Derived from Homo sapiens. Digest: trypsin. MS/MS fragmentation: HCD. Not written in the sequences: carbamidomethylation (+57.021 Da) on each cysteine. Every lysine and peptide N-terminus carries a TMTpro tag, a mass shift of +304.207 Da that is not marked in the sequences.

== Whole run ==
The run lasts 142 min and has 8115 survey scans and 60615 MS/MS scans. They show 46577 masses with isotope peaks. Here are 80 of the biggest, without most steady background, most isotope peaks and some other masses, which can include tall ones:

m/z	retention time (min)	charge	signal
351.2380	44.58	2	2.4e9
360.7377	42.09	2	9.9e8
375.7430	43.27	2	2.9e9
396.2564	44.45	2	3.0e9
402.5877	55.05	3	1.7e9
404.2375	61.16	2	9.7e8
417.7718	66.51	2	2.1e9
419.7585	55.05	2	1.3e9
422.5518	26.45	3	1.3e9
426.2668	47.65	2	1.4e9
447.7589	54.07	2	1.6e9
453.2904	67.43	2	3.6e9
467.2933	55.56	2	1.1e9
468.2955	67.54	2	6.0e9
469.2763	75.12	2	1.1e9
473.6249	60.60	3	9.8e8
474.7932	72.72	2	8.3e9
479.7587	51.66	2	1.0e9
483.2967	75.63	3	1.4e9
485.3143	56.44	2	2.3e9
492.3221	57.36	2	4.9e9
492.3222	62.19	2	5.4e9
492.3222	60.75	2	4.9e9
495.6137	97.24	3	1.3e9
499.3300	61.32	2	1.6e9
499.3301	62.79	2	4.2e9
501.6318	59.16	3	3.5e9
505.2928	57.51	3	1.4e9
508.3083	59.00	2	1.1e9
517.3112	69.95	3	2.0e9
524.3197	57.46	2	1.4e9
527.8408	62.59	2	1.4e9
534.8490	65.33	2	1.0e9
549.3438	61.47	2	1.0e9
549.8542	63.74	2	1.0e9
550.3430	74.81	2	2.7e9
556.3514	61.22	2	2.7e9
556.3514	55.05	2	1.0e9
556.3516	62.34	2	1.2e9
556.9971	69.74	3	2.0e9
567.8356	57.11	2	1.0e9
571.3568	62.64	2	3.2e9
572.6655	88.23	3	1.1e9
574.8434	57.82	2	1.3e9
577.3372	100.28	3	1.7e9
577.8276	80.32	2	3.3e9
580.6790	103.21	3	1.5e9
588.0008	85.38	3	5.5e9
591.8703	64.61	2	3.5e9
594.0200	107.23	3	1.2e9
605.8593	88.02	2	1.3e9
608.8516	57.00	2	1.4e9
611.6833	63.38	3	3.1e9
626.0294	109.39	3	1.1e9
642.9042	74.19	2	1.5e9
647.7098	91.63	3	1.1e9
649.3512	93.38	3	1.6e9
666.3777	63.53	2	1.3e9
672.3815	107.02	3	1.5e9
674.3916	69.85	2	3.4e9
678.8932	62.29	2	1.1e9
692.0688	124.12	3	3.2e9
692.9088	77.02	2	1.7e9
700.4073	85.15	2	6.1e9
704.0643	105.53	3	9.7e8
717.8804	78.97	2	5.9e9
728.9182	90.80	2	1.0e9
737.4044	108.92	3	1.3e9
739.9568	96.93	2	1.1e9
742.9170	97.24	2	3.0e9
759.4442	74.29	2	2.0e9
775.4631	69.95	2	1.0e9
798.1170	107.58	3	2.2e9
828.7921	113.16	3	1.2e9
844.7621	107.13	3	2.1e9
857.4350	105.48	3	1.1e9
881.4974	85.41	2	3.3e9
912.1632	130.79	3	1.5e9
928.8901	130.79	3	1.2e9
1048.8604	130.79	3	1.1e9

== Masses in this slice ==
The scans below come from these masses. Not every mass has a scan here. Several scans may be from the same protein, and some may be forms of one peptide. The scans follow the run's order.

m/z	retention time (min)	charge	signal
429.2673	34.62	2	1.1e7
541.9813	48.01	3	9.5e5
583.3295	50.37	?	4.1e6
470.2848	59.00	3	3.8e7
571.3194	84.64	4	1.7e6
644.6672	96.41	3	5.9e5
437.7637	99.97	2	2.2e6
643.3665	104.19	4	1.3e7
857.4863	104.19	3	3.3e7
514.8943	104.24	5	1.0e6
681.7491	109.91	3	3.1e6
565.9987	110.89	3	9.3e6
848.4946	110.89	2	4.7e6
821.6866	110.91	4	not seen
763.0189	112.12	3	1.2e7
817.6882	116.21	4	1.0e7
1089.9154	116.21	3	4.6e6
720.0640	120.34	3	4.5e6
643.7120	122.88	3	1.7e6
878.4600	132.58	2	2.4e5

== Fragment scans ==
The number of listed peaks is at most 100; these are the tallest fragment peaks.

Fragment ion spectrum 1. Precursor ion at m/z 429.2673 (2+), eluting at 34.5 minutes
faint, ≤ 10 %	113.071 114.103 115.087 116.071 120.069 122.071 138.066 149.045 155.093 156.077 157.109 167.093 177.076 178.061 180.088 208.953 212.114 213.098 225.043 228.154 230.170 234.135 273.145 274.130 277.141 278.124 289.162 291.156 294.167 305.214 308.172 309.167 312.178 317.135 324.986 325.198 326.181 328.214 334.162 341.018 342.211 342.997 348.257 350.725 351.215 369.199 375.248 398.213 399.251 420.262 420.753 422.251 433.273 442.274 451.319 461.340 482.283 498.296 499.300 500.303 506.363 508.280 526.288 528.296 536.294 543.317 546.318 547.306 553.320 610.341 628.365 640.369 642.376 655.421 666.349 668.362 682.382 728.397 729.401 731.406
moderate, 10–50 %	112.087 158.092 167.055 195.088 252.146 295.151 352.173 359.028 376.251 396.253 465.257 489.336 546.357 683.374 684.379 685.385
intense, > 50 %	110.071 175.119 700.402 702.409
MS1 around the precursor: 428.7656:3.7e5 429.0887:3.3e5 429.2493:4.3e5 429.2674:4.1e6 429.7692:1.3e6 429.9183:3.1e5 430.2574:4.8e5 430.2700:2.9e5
Call: no confident match

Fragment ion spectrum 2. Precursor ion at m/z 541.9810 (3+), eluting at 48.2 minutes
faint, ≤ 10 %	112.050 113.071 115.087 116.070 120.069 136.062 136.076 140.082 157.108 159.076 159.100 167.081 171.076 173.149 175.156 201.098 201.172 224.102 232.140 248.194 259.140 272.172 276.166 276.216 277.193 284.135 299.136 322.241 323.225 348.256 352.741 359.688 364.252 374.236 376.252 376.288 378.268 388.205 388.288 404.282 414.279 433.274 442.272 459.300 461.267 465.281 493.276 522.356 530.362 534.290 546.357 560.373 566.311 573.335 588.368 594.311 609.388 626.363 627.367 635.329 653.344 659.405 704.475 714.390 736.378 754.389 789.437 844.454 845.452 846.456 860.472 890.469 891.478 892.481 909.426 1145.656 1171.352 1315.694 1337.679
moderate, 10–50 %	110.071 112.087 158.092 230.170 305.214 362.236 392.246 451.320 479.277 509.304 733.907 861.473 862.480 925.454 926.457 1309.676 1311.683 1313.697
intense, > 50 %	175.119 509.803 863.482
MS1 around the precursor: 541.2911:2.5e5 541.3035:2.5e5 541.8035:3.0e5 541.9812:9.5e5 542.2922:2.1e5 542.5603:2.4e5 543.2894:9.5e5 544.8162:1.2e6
Call: SSPQTDKPR (90%)
Assignments:
y_1	175.119
whole tag	305.214
imm. R-NH3	112.087
b_1	392.246
y_1-NH3	158.092
b_2	479.277
y_2	272.172
y_3(2+)	352.741
y_7	1145.656
y_7(2+)	573.335
y_3	704.475
y_1-H2O	157.108
a_1	364.252
b_2-H2O	461.267

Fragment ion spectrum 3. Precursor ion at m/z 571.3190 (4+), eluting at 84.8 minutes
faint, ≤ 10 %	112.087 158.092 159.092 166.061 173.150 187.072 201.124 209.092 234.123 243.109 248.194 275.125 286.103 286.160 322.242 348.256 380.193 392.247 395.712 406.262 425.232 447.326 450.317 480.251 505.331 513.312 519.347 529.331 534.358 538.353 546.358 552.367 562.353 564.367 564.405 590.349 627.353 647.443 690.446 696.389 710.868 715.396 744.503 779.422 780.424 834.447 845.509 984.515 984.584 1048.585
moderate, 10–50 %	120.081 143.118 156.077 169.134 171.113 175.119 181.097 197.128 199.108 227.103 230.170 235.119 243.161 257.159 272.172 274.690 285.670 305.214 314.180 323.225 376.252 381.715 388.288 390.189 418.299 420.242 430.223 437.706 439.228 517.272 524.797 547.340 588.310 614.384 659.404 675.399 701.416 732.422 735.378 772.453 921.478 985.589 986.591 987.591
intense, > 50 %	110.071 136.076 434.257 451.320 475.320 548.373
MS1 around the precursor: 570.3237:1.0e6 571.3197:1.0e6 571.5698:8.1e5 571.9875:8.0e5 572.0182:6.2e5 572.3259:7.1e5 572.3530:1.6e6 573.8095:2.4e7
Call: ELQGLQNFPEKPHH (99%)
Assignments:
imm. H	110.071
b_1	434.257
imm. F	120.081
b_4	732.422
y_1	156.077
whole tag	305.214
b_2	547.340
b_3	675.399
y_6(2+)	524.797
y_3	390.189
internal-PEK	659.404
a_1	406.262
b_4-NH3	715.396
b_2-H2O	529.331
y_6	1048.585
y_9-NH3(2+)	710.868
y_2-H2O	275.125
a_2	519.347
b_5	845.509

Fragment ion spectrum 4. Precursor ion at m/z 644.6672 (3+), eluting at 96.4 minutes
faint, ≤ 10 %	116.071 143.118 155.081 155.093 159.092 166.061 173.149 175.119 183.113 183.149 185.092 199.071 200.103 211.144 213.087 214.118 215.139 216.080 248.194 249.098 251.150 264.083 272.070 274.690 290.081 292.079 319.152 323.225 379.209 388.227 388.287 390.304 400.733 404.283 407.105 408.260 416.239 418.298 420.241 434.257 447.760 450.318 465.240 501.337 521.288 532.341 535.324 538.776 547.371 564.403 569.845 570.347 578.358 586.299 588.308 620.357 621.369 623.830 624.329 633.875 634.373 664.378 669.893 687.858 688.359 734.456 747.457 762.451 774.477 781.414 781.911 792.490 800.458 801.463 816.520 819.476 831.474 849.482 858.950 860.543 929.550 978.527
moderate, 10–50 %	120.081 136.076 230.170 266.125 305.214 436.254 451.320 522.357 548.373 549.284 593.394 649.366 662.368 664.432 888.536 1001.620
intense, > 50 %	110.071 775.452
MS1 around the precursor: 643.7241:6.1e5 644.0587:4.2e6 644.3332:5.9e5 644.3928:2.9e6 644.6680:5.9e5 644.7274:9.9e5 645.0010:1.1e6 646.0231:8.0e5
Call: MVNLSECMDPK (99%)
Assignments:
y_2	548.373
y_1	451.320
b_3	649.366
whole tag	305.214
b_1	436.254
b_2	535.324
b_4	762.451
y_2(2+)	274.690
b_5	849.482
b_6	978.527
internal-CMD	407.105
b_5-H2O	831.474
a_1	408.260
a_4	734.456
a_3	621.369
Probable co-eluting peptide: DEILLLHQAAAK, 3+, precursor 644.06. Ions: y_2 522.357, b_2 549.284, y_3 593.394, b_3 662.368, y_4 664.432, b_4 775.452, y_5 792.490, b_5 888.536, y_6 929.550, b_6 1001.620

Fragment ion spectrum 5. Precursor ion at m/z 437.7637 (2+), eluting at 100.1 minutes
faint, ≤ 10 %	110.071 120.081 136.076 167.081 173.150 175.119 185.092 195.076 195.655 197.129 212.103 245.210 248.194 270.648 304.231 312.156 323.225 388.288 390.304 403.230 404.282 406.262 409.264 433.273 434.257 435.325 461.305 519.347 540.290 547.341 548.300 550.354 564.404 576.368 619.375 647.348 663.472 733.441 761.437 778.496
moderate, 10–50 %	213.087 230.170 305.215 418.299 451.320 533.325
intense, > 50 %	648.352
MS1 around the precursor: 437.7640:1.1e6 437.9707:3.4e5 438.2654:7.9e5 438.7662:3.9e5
Call: not identified

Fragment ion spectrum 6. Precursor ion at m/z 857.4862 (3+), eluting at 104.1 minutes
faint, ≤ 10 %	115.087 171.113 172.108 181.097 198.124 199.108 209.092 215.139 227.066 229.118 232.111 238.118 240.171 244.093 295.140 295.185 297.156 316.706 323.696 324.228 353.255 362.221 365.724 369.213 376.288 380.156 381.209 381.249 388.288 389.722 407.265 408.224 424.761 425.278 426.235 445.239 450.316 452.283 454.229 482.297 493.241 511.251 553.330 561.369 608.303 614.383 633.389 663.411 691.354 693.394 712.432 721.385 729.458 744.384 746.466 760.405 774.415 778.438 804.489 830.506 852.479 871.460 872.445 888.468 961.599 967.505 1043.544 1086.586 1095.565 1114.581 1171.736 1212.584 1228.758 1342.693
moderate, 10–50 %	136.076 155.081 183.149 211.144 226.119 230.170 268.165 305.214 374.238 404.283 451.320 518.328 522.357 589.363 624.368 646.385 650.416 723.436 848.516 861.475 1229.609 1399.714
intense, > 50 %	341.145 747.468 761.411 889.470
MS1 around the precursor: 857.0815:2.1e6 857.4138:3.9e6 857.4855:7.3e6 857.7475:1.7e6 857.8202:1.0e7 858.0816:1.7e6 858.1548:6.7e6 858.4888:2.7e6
Call: VNAGDQPGADLGPLITPQAK (99%)
Assignments:
b_6	889.470
y_4	747.468
b_5	761.411
internal-DQP	341.145
y_1	451.320
y_5	848.516
y_2	522.357
internal-PL-CO	183.149
internal-PG	155.081
internal-PL	211.144
b_1	404.283
internal-QP	226.119
b_10	1229.609
b_2	518.328
y_4(2+)	374.238
b_3	589.363
a_6	861.475
internal-LGP	268.165
y_3	650.416
b_4	646.385
b_12	1399.714
whole tag	305.214
internal-PGADLG	511.251
internal-DQ	244.093
y_3-NH3	633.389
b_11	1342.693
y_6	961.599
internal-PLI	324.228
b_9	1114.581
internal-IT	215.139
a_1	376.288
internal-PGADL	454.229
y_8	1171.736
b_8	1043.544
internal-TP-H2O	181.097
y_4-NH3(2+)	365.724
b_6-NH3	872.445
internal-QP-CO	198.124
y_5(2+)	424.761
b_6-H2O	871.460
internal-PLIT	425.278
internal-PQA	297.156
b_10-NH3	1212.584
internal-LG	171.113
a_3	561.369
internal-LGPL	381.249
y_9	1228.758
y_5-H2O	830.506
internal-TP	199.108
internal-DL	229.118
b_5-NH3	744.384
a_9	1086.586
y_4-H2O	729.458
Probable co-eluting peptide: FTAVEDQYYCVDCYK, 3+, precursor 857.08. Ions: b_2 553.330, y_2 614.383, b_3 624.368, b_4 723.436, y_3 774.415, b_5 852.479, b_6 967.505, b_7 1095.565

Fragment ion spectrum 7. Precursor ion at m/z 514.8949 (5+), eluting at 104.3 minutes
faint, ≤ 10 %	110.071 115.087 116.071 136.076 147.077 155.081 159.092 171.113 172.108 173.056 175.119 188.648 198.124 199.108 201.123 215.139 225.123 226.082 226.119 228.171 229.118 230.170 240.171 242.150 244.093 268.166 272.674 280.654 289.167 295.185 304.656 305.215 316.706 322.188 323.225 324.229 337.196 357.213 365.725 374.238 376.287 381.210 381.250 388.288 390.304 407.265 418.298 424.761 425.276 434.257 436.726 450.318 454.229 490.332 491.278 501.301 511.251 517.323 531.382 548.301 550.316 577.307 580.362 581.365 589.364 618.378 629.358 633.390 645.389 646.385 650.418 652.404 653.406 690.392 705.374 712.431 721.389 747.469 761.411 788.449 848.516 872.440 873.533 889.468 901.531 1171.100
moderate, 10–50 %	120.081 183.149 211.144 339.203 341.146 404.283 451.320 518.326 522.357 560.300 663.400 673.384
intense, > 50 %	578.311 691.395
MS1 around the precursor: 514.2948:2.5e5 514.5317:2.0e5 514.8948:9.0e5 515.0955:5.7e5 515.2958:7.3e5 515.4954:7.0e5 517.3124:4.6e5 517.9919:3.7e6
Same neutral mass as scan 6, at another charge and at about the same time. Recurring here: that scan's b_6, y_1, y_2, y_3, y_4, y_4(2+), y_5 and y_5(2+).
Call: VNAGDQPGADLGPLITPQAK (99%)
Assignments:
y_1	451.320
b_2	518.326
y_2	522.357
b_1	404.283
b_5	761.411
y_4	747.469
whole tag	305.215
b_6	889.468
b_4	646.385
y_4(2+)	374.238
b_3	589.364
y_3-NH3	633.390
b_2-NH3	501.301
b_4-NH3	629.358
y_4-NH3(2+)	365.725
y_3	650.418
a_1	376.287
y_5	848.516
y_5(2+)	424.761
b_6-NH3	872.440
a_2	490.332

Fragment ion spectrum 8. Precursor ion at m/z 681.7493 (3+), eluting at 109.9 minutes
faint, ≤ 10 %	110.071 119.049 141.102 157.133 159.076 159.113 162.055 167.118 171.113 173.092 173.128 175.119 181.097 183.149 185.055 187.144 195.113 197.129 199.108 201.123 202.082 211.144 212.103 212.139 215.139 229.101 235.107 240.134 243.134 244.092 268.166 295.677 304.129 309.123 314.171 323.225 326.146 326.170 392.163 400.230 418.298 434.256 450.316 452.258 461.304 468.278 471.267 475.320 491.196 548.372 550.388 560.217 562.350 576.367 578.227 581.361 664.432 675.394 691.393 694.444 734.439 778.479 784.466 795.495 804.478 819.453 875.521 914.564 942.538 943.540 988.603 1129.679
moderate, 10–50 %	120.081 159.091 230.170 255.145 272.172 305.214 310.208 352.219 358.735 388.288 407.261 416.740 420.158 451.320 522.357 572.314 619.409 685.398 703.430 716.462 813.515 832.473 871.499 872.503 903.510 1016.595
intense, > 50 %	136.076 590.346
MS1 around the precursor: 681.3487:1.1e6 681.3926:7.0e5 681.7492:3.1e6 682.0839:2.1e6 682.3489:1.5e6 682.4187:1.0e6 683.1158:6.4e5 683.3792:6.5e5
Call: no peptide assigned

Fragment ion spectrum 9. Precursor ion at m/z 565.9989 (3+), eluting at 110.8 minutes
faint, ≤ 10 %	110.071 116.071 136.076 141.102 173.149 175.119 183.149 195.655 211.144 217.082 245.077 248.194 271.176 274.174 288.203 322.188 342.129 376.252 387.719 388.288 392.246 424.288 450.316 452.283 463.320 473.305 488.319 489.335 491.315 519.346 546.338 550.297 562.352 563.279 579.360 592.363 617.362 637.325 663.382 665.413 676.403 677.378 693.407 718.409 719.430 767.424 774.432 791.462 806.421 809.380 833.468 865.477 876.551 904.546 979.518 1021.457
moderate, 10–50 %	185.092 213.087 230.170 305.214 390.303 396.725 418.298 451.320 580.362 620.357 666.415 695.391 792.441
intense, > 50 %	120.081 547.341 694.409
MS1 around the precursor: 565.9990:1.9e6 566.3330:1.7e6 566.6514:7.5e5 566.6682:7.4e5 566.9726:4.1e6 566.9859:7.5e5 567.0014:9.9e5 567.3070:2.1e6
Call: IEFPLPDEK (99%)
Assignments:
b_3	694.409
b_2	547.341
imm. F	120.081
y_4	792.441
y_3	695.391
y_2	580.362
a_3	666.415
y_1	451.320
b_1	418.298
internal-PD	213.087
whole tag	305.214
y_4(2+)	396.725
a_1	390.303
internal-PD-CO	185.092
internal-PL-CO	183.149
a_2	519.346
b_4	791.462
b_5	904.546
y_2-H2O	562.352
internal-PDE	342.129
a_5	876.551
y_4-H2O(2+)	387.719
y_3-H2O	677.378
internal-PL	211.144
b_3-H2O	676.403
y_4-H2O	774.432
internal-DE-CO	217.082
internal-DE	245.077
Probable co-eluting peptide: SVEVNFTESLLR, 3+, precursor 566.65. Ions: y_1 175.119, y_2 288.203, y_4 488.319, b_2 491.315, y_5 617.362, b_3 620.357, y_6 718.409, b_4 719.430, b_5 833.468, y_7 865.477, y_8 979.518

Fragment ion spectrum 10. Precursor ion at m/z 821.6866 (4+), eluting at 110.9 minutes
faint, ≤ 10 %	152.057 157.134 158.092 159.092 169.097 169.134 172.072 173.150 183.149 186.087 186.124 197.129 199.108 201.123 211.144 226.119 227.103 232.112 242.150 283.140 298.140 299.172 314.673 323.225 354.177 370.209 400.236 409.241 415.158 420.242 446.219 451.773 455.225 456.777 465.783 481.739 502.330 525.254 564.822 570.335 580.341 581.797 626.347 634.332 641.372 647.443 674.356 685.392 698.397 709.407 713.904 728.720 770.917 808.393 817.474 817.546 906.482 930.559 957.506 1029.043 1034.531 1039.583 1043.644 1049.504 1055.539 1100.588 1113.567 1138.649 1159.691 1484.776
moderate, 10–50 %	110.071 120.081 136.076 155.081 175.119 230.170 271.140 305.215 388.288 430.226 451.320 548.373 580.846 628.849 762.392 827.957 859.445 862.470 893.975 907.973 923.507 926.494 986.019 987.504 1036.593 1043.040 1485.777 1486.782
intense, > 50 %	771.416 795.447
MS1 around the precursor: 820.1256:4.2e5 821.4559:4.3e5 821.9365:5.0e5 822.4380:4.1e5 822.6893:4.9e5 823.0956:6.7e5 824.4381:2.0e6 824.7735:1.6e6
Call: DVNLRPEQLGDICVGNVLQPGAGAIM(ox)AR (99%)
Assignments:
b_11(2+)	771.416
y_9-CH4SO	795.447
y_9	859.445
b_13(2+)	907.973
b_12(2+)	827.957
b_16(2+)	1043.040
y_1	175.119
whole tag	305.215
b_15(2+)	986.019
b_8(2+)	628.849
y_10-CH4SO	923.507
y_11-CH4SO	1036.593
y_10	987.504
internal-VGN	271.140
y_9(2+)	430.226
y_8	762.392
y_8-CH4SO	698.397
b_1	420.242
y_11	1100.588
b_14(2+)	957.506
y_6-CH4SO	570.335
b_10(2+)	713.904
internal-QLG	299.172
internal-GAG	186.087
internal-PGA	226.119
y_1-NH3	158.092
internal-QPG	283.140
y_6	634.332
b_9(2+)	685.392
internal-VGNV	370.209
b_16-NH3(2+)	1034.531
internal-QPGA	354.177
internal-GAI	242.150
b_5(2+)	451.773
b_7(2+)	564.822
y_7-CH4SO	641.372

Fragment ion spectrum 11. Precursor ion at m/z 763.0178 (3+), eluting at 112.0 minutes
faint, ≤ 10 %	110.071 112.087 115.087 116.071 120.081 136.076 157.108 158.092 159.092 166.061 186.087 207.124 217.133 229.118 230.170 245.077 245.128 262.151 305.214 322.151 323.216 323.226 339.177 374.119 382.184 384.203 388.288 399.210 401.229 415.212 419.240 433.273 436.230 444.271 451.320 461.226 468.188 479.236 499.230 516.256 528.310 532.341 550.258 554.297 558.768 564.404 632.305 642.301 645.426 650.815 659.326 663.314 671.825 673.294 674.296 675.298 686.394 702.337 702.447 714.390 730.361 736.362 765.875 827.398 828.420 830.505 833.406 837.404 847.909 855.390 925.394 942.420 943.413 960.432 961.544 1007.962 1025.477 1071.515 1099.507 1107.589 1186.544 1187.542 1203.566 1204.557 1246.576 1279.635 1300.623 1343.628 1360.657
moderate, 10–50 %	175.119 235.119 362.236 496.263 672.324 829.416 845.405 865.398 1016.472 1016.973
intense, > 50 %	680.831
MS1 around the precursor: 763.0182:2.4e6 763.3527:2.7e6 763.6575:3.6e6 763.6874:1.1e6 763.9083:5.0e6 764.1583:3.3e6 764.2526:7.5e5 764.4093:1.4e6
Call: none found

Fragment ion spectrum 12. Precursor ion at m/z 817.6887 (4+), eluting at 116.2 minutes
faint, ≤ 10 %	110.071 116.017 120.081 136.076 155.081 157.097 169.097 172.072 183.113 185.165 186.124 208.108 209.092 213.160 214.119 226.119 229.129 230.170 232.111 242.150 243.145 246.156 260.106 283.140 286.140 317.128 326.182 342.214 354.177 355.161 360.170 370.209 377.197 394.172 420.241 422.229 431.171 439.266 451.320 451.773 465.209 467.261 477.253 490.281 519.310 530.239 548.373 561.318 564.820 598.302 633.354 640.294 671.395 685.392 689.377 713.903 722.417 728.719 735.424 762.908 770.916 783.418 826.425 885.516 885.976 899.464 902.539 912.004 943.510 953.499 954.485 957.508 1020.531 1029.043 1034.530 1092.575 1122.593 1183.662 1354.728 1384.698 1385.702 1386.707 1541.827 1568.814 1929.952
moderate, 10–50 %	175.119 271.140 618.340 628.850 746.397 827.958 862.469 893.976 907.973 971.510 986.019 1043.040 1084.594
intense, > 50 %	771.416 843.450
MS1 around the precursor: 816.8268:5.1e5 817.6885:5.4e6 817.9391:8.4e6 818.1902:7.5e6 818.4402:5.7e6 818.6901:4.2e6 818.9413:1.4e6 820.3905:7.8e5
Against scan 10, this peptide measures about 15.99 Da lighter. The peaks in common include scan 10's b_10(2+), b_11(2+), b_12(2+), b_13(2+), b_14(2+), b_15(2+), b_16(2+) and y_1. Moved by the same mass, divided by the ion's charge: scan 10's y_6 to 618.340, y_8 to 746.397, y_9 to 843.450, y_9(2+) to 422.229, y_10 to 971.510.
Call: DVNLRPEQLGDICVGNVLQPGAGAIMAR (99%)
Assignments:
y_9	843.450
b_11(2+)	771.416
b_13(2+)	907.973
b_12(2+)	827.958
b_16(2+)	1043.040
y_10	971.510
y_11	1084.594
y_8	746.397
b_8(2+)	628.850
b_15(2+)	986.019
y_1	175.119
internal-VGN	271.140
y_6	618.340
internal-QPGA	354.177
y_10-NH3	954.485
y_9(2+)	422.229
b_9(2+)	685.392
b_1	420.241
internal-GN	172.072
internal-QP	226.119
b_14(2+)	957.508
internal-CV-CO	232.111
b_10(2+)	713.903
y_7	689.377
internal-PG	155.081
internal-QL	242.150
internal-PGAGAI	467.261
y_9-NH3	826.425
b_7(2+)	564.820
b_5(2+)	451.773
internal-VN-CO	186.124
internal-CV	260.106
y_3	377.197
b_17(2+)	1092.575
y_4	490.281
b_5-NH3	885.516
b_11	1541.827
y_2	246.156
internal-VN	214.119
internal-CVG	317.128
b_3	633.354
internal-QPG	283.140
internal-CVGN	431.171
internal-VL-CO	185.165
b_5	902.539
y_5	561.318
internal-VGNV	370.209
y_3-NH3	360.170
y_2-NH3	229.129
internal-PEQ	355.161
internal-PEQLGD	640.294
b_11-NH3(2+)	762.908
y_14	1354.728
b_16-NH3(2+)	1034.530
b_13-NH3(2+)	899.464
internal-VL	213.160
b_2	519.310
internal-LGD	286.140
internal-VG	157.097
y_12	1183.662

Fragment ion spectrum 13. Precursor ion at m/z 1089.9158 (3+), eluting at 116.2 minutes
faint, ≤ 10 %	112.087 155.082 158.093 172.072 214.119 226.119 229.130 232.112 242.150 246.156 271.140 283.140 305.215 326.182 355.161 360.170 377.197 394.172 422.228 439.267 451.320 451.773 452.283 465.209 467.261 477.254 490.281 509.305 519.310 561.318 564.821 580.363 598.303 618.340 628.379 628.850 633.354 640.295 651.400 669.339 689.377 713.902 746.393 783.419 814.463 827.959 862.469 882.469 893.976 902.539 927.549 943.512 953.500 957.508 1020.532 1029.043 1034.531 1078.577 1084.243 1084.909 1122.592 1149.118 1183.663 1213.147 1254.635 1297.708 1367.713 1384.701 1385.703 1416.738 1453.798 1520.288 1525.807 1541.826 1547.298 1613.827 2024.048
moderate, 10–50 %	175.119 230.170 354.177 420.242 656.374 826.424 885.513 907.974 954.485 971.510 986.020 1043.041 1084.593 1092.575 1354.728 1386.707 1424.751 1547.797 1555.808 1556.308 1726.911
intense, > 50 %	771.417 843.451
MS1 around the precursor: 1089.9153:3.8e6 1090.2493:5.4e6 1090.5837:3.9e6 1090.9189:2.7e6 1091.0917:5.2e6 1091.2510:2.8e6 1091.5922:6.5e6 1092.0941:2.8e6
The same neutral mass as scan 12, in a different charge state and at about the same time. Recurring here: scan 12's y_7, y_8, y_9, y_9(2+), y_10, y_11, y_12 and y_14.
Call: DVNLRPEQLGDICVGNVLQPGAGAIMAR (99%)
Assignments:
y_9	843.451
b_11(2+)	771.417
b_16(2+)	1043.041
y_11	1084.593
y_10	971.510
y_1	175.119
b_13(2+)	907.974
y_14	1354.728
y_17	1726.911
b_1	420.242
y_27(2+)	1424.751
b_5-NH3	885.513
y_9-NH3	826.424
internal-QPGA	354.177
b_15(2+)	986.020
b_17(2+)	1092.575
y_10-NH3	954.485
y_8	746.393
b_11	1541.826
b_12(2+)	827.959
b_14(2+)	957.508
y_6	618.340
internal-PGAGAI	467.261
b_3	633.354
y_12	1183.663
internal-VGN	271.140
whole tag	305.215
b_7(2+)	564.821
y_16	1613.827
y_15	1453.798
y_7	689.377
y_13	1297.708
y_3	377.197
internal-PEQ	355.161
internal-PEQLGD	640.295
b_18(2+)	1149.118
internal-QL	242.150
internal-QP	226.119
b_5(2+)	451.773
b_5	902.539
y_4	490.281
internal-GN	172.072
y_2	246.156
y_2-NH3	229.130
imm. R-NH3	112.087
b_2	519.310
p-NH3(3+)	1084.243
b_8(2+)	628.850
internal-QPG	283.140
b_16-NH3(2+)	1034.531
y_3-NH3	360.170
y_5	561.318
y_1-NH3	158.093
y_9(2+)	422.228
b_19(2+)	1213.147
internal-VN	214.119
internal-PG	155.082
b_10(2+)	713.902

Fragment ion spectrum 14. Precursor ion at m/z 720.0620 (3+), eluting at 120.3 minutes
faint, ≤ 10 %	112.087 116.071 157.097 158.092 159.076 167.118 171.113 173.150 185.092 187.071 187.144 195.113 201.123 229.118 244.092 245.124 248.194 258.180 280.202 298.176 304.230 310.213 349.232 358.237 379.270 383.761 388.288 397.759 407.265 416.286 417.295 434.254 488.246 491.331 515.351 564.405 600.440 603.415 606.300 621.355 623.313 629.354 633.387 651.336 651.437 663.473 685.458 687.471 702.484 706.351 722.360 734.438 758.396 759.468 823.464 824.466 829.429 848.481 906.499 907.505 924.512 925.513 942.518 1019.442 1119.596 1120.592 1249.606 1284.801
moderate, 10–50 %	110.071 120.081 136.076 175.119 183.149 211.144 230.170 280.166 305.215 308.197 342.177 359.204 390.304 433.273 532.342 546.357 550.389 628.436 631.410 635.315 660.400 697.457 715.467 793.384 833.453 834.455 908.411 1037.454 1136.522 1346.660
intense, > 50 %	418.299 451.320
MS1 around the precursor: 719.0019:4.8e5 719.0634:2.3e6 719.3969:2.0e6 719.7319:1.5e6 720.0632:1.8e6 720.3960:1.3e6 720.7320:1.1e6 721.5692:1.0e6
Call: LPLSPPLVEDSAFEPSR (99%)
Assignments:
b_1	418.299
b_4	715.467
b_4-H2O	697.457
y_1	175.119
y_3	359.204
whole tag	305.215
y_7	793.384
internal-PL-CO	183.149
y_9	1037.454
b_3	628.436
a_1	390.304
imm. F	120.081
y_10	1136.522
internal-PL	211.144
y_12	1346.660
y_8	908.411
y_3-NH3	342.177
internal-PPL	308.197
y_5	635.315
internal-PLS-H2O	280.166
internal-PPLV	407.265
y_11	1249.606
y_6	706.351
y_13(2+)	722.360
y_4	488.246
a_3	600.440
internal-SP-CO	157.097
internal-PLS	298.176
internal-LS	201.123
internal-PP	195.113
b_2	515.351
a_4	687.471
internal-SP	185.092
y_1-NH3	158.092
internal-PPLVED	651.336
y_9-H2O	1019.442
internal-PLV	310.213
y_2-NH3	245.124
internal-PP-CO	167.118
imm. R-NH3	112.087
internal-VE	229.118
internal-SA	159.076
Probable co-eluting peptide: QLNYTIGEVPISFVDR, 3+, precursor 719.06. Ions: b_2 546.357, y_5 623.313, b_3 660.400, b_4 823.464, y_7 833.453, b_5 924.512

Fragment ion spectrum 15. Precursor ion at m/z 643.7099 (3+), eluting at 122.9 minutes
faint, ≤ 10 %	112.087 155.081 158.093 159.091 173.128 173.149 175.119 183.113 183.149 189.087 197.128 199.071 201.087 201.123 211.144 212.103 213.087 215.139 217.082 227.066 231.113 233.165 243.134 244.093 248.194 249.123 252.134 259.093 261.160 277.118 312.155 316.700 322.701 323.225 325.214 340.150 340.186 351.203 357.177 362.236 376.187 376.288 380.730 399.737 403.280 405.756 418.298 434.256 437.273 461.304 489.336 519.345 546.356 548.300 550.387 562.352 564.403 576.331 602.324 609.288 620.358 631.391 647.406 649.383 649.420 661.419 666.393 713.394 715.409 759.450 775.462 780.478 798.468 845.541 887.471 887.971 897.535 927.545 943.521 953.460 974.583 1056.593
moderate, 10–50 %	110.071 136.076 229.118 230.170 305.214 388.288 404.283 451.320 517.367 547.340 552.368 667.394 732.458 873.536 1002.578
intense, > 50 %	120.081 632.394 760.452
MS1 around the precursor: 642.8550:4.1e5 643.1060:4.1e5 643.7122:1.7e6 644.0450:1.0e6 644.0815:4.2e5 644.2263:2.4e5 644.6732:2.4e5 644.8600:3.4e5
Call: VLDQIEFLDTK (99%)
Assignments:
b_4	760.452
imm. F	120.081
b_3	632.394
b_1	404.283
y_1	451.320
y_3	667.394
y_2	552.368
b_2	517.367
whole tag	305.214
b_6	1002.578
b_5	873.536
internal-LD	229.118
a_4	732.458
y_4	780.478
internal-FL-CO	233.165
internal-EF-CO	249.123
internal-IE	243.134
internal-DQ	244.093
y_3-H2O	649.383
a_1	376.288
internal-LD-CO	201.123
internal-DT	217.082
y_5	927.545
internal-EF	277.118
internal-IE-CO	215.139
internal-LDQ	357.177
a_5	845.541
y_6	1056.593
internal-FLD	376.187
internal-FL	261.160
a_6	974.583
internal-DT-H2O	199.071
y_7-H2O(2+)	576.331
internal-DT-CO	189.087

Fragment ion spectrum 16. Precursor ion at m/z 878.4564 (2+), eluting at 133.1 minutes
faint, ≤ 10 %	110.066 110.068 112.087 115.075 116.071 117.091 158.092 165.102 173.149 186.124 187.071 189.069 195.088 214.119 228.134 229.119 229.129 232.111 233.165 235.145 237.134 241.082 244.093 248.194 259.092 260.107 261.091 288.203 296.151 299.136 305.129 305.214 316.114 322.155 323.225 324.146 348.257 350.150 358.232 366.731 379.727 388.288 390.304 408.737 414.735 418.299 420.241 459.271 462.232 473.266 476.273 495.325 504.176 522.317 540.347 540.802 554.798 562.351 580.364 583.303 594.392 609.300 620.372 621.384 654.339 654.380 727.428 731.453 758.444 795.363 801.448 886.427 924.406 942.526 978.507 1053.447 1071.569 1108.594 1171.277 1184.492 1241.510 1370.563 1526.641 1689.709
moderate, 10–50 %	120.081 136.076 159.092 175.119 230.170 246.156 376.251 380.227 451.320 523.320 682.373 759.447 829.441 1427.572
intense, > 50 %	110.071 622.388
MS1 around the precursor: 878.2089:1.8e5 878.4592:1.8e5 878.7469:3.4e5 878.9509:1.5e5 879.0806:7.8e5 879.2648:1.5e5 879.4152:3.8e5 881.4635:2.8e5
Call: no confident match
Part of the spectrum fits: AFVHWYVGEGMEEGEFSEAR, 3+, precursor 878.75. Ions: y_1 175.119, y_2 246.156, y_4 462.232, b_2 523.320, y_5 609.300, b_3 622.388, b_4 759.447, y_7 795.363, y_8 924.406, y_9 1053.447, b_6 1108.594, y_10 1184.492, y_11 1241.510, y_13 1427.572, y_14 1526.641, y_15 1689.709

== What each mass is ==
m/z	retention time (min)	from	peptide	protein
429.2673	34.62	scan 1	unlabelled	-
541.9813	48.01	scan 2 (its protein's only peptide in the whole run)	SSPQTDKPR	DAB1 (rests on one peptide)
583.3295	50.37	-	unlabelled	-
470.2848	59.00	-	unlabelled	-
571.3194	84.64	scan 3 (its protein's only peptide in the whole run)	ELQGLQNFPEKPHH	UXT (rests on one peptide)
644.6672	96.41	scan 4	MVNLSECMDPK	ATG7
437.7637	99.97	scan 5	unlabelled	-
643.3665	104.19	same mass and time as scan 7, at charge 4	VNAGDQPGADLGPLITPQAK	ALDH6A1
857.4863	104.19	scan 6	VNAGDQPGADLGPLITPQAK	ALDH6A1
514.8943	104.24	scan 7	VNAGDQPGADLGPLITPQAK	ALDH6A1
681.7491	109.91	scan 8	unlabelled	-
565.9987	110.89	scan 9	IEFPLPDEK	PSMC1
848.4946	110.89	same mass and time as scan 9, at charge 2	IEFPLPDEK	PSMC1
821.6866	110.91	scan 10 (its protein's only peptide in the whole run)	DVNLRPEQLGDICVGNVLQPGAGAIM(ox)AR	ACAA1 (rests on one peptide)
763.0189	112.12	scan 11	unlabelled	-
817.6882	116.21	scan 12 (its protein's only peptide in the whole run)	DVNLRPEQLGDICVGNVLQPGAGAIMAR	ACAA1 (rests on one peptide)
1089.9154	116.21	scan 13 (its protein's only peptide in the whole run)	DVNLRPEQLGDICVGNVLQPGAGAIMAR	ACAA1 (rests on one peptide)
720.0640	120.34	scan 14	LPLSPPLVEDSAFEPSR	MOCS2
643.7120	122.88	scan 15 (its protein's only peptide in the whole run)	VLDQIEFLDTK	IFIT1 (rests on one peptide)
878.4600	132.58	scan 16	unlabelled	-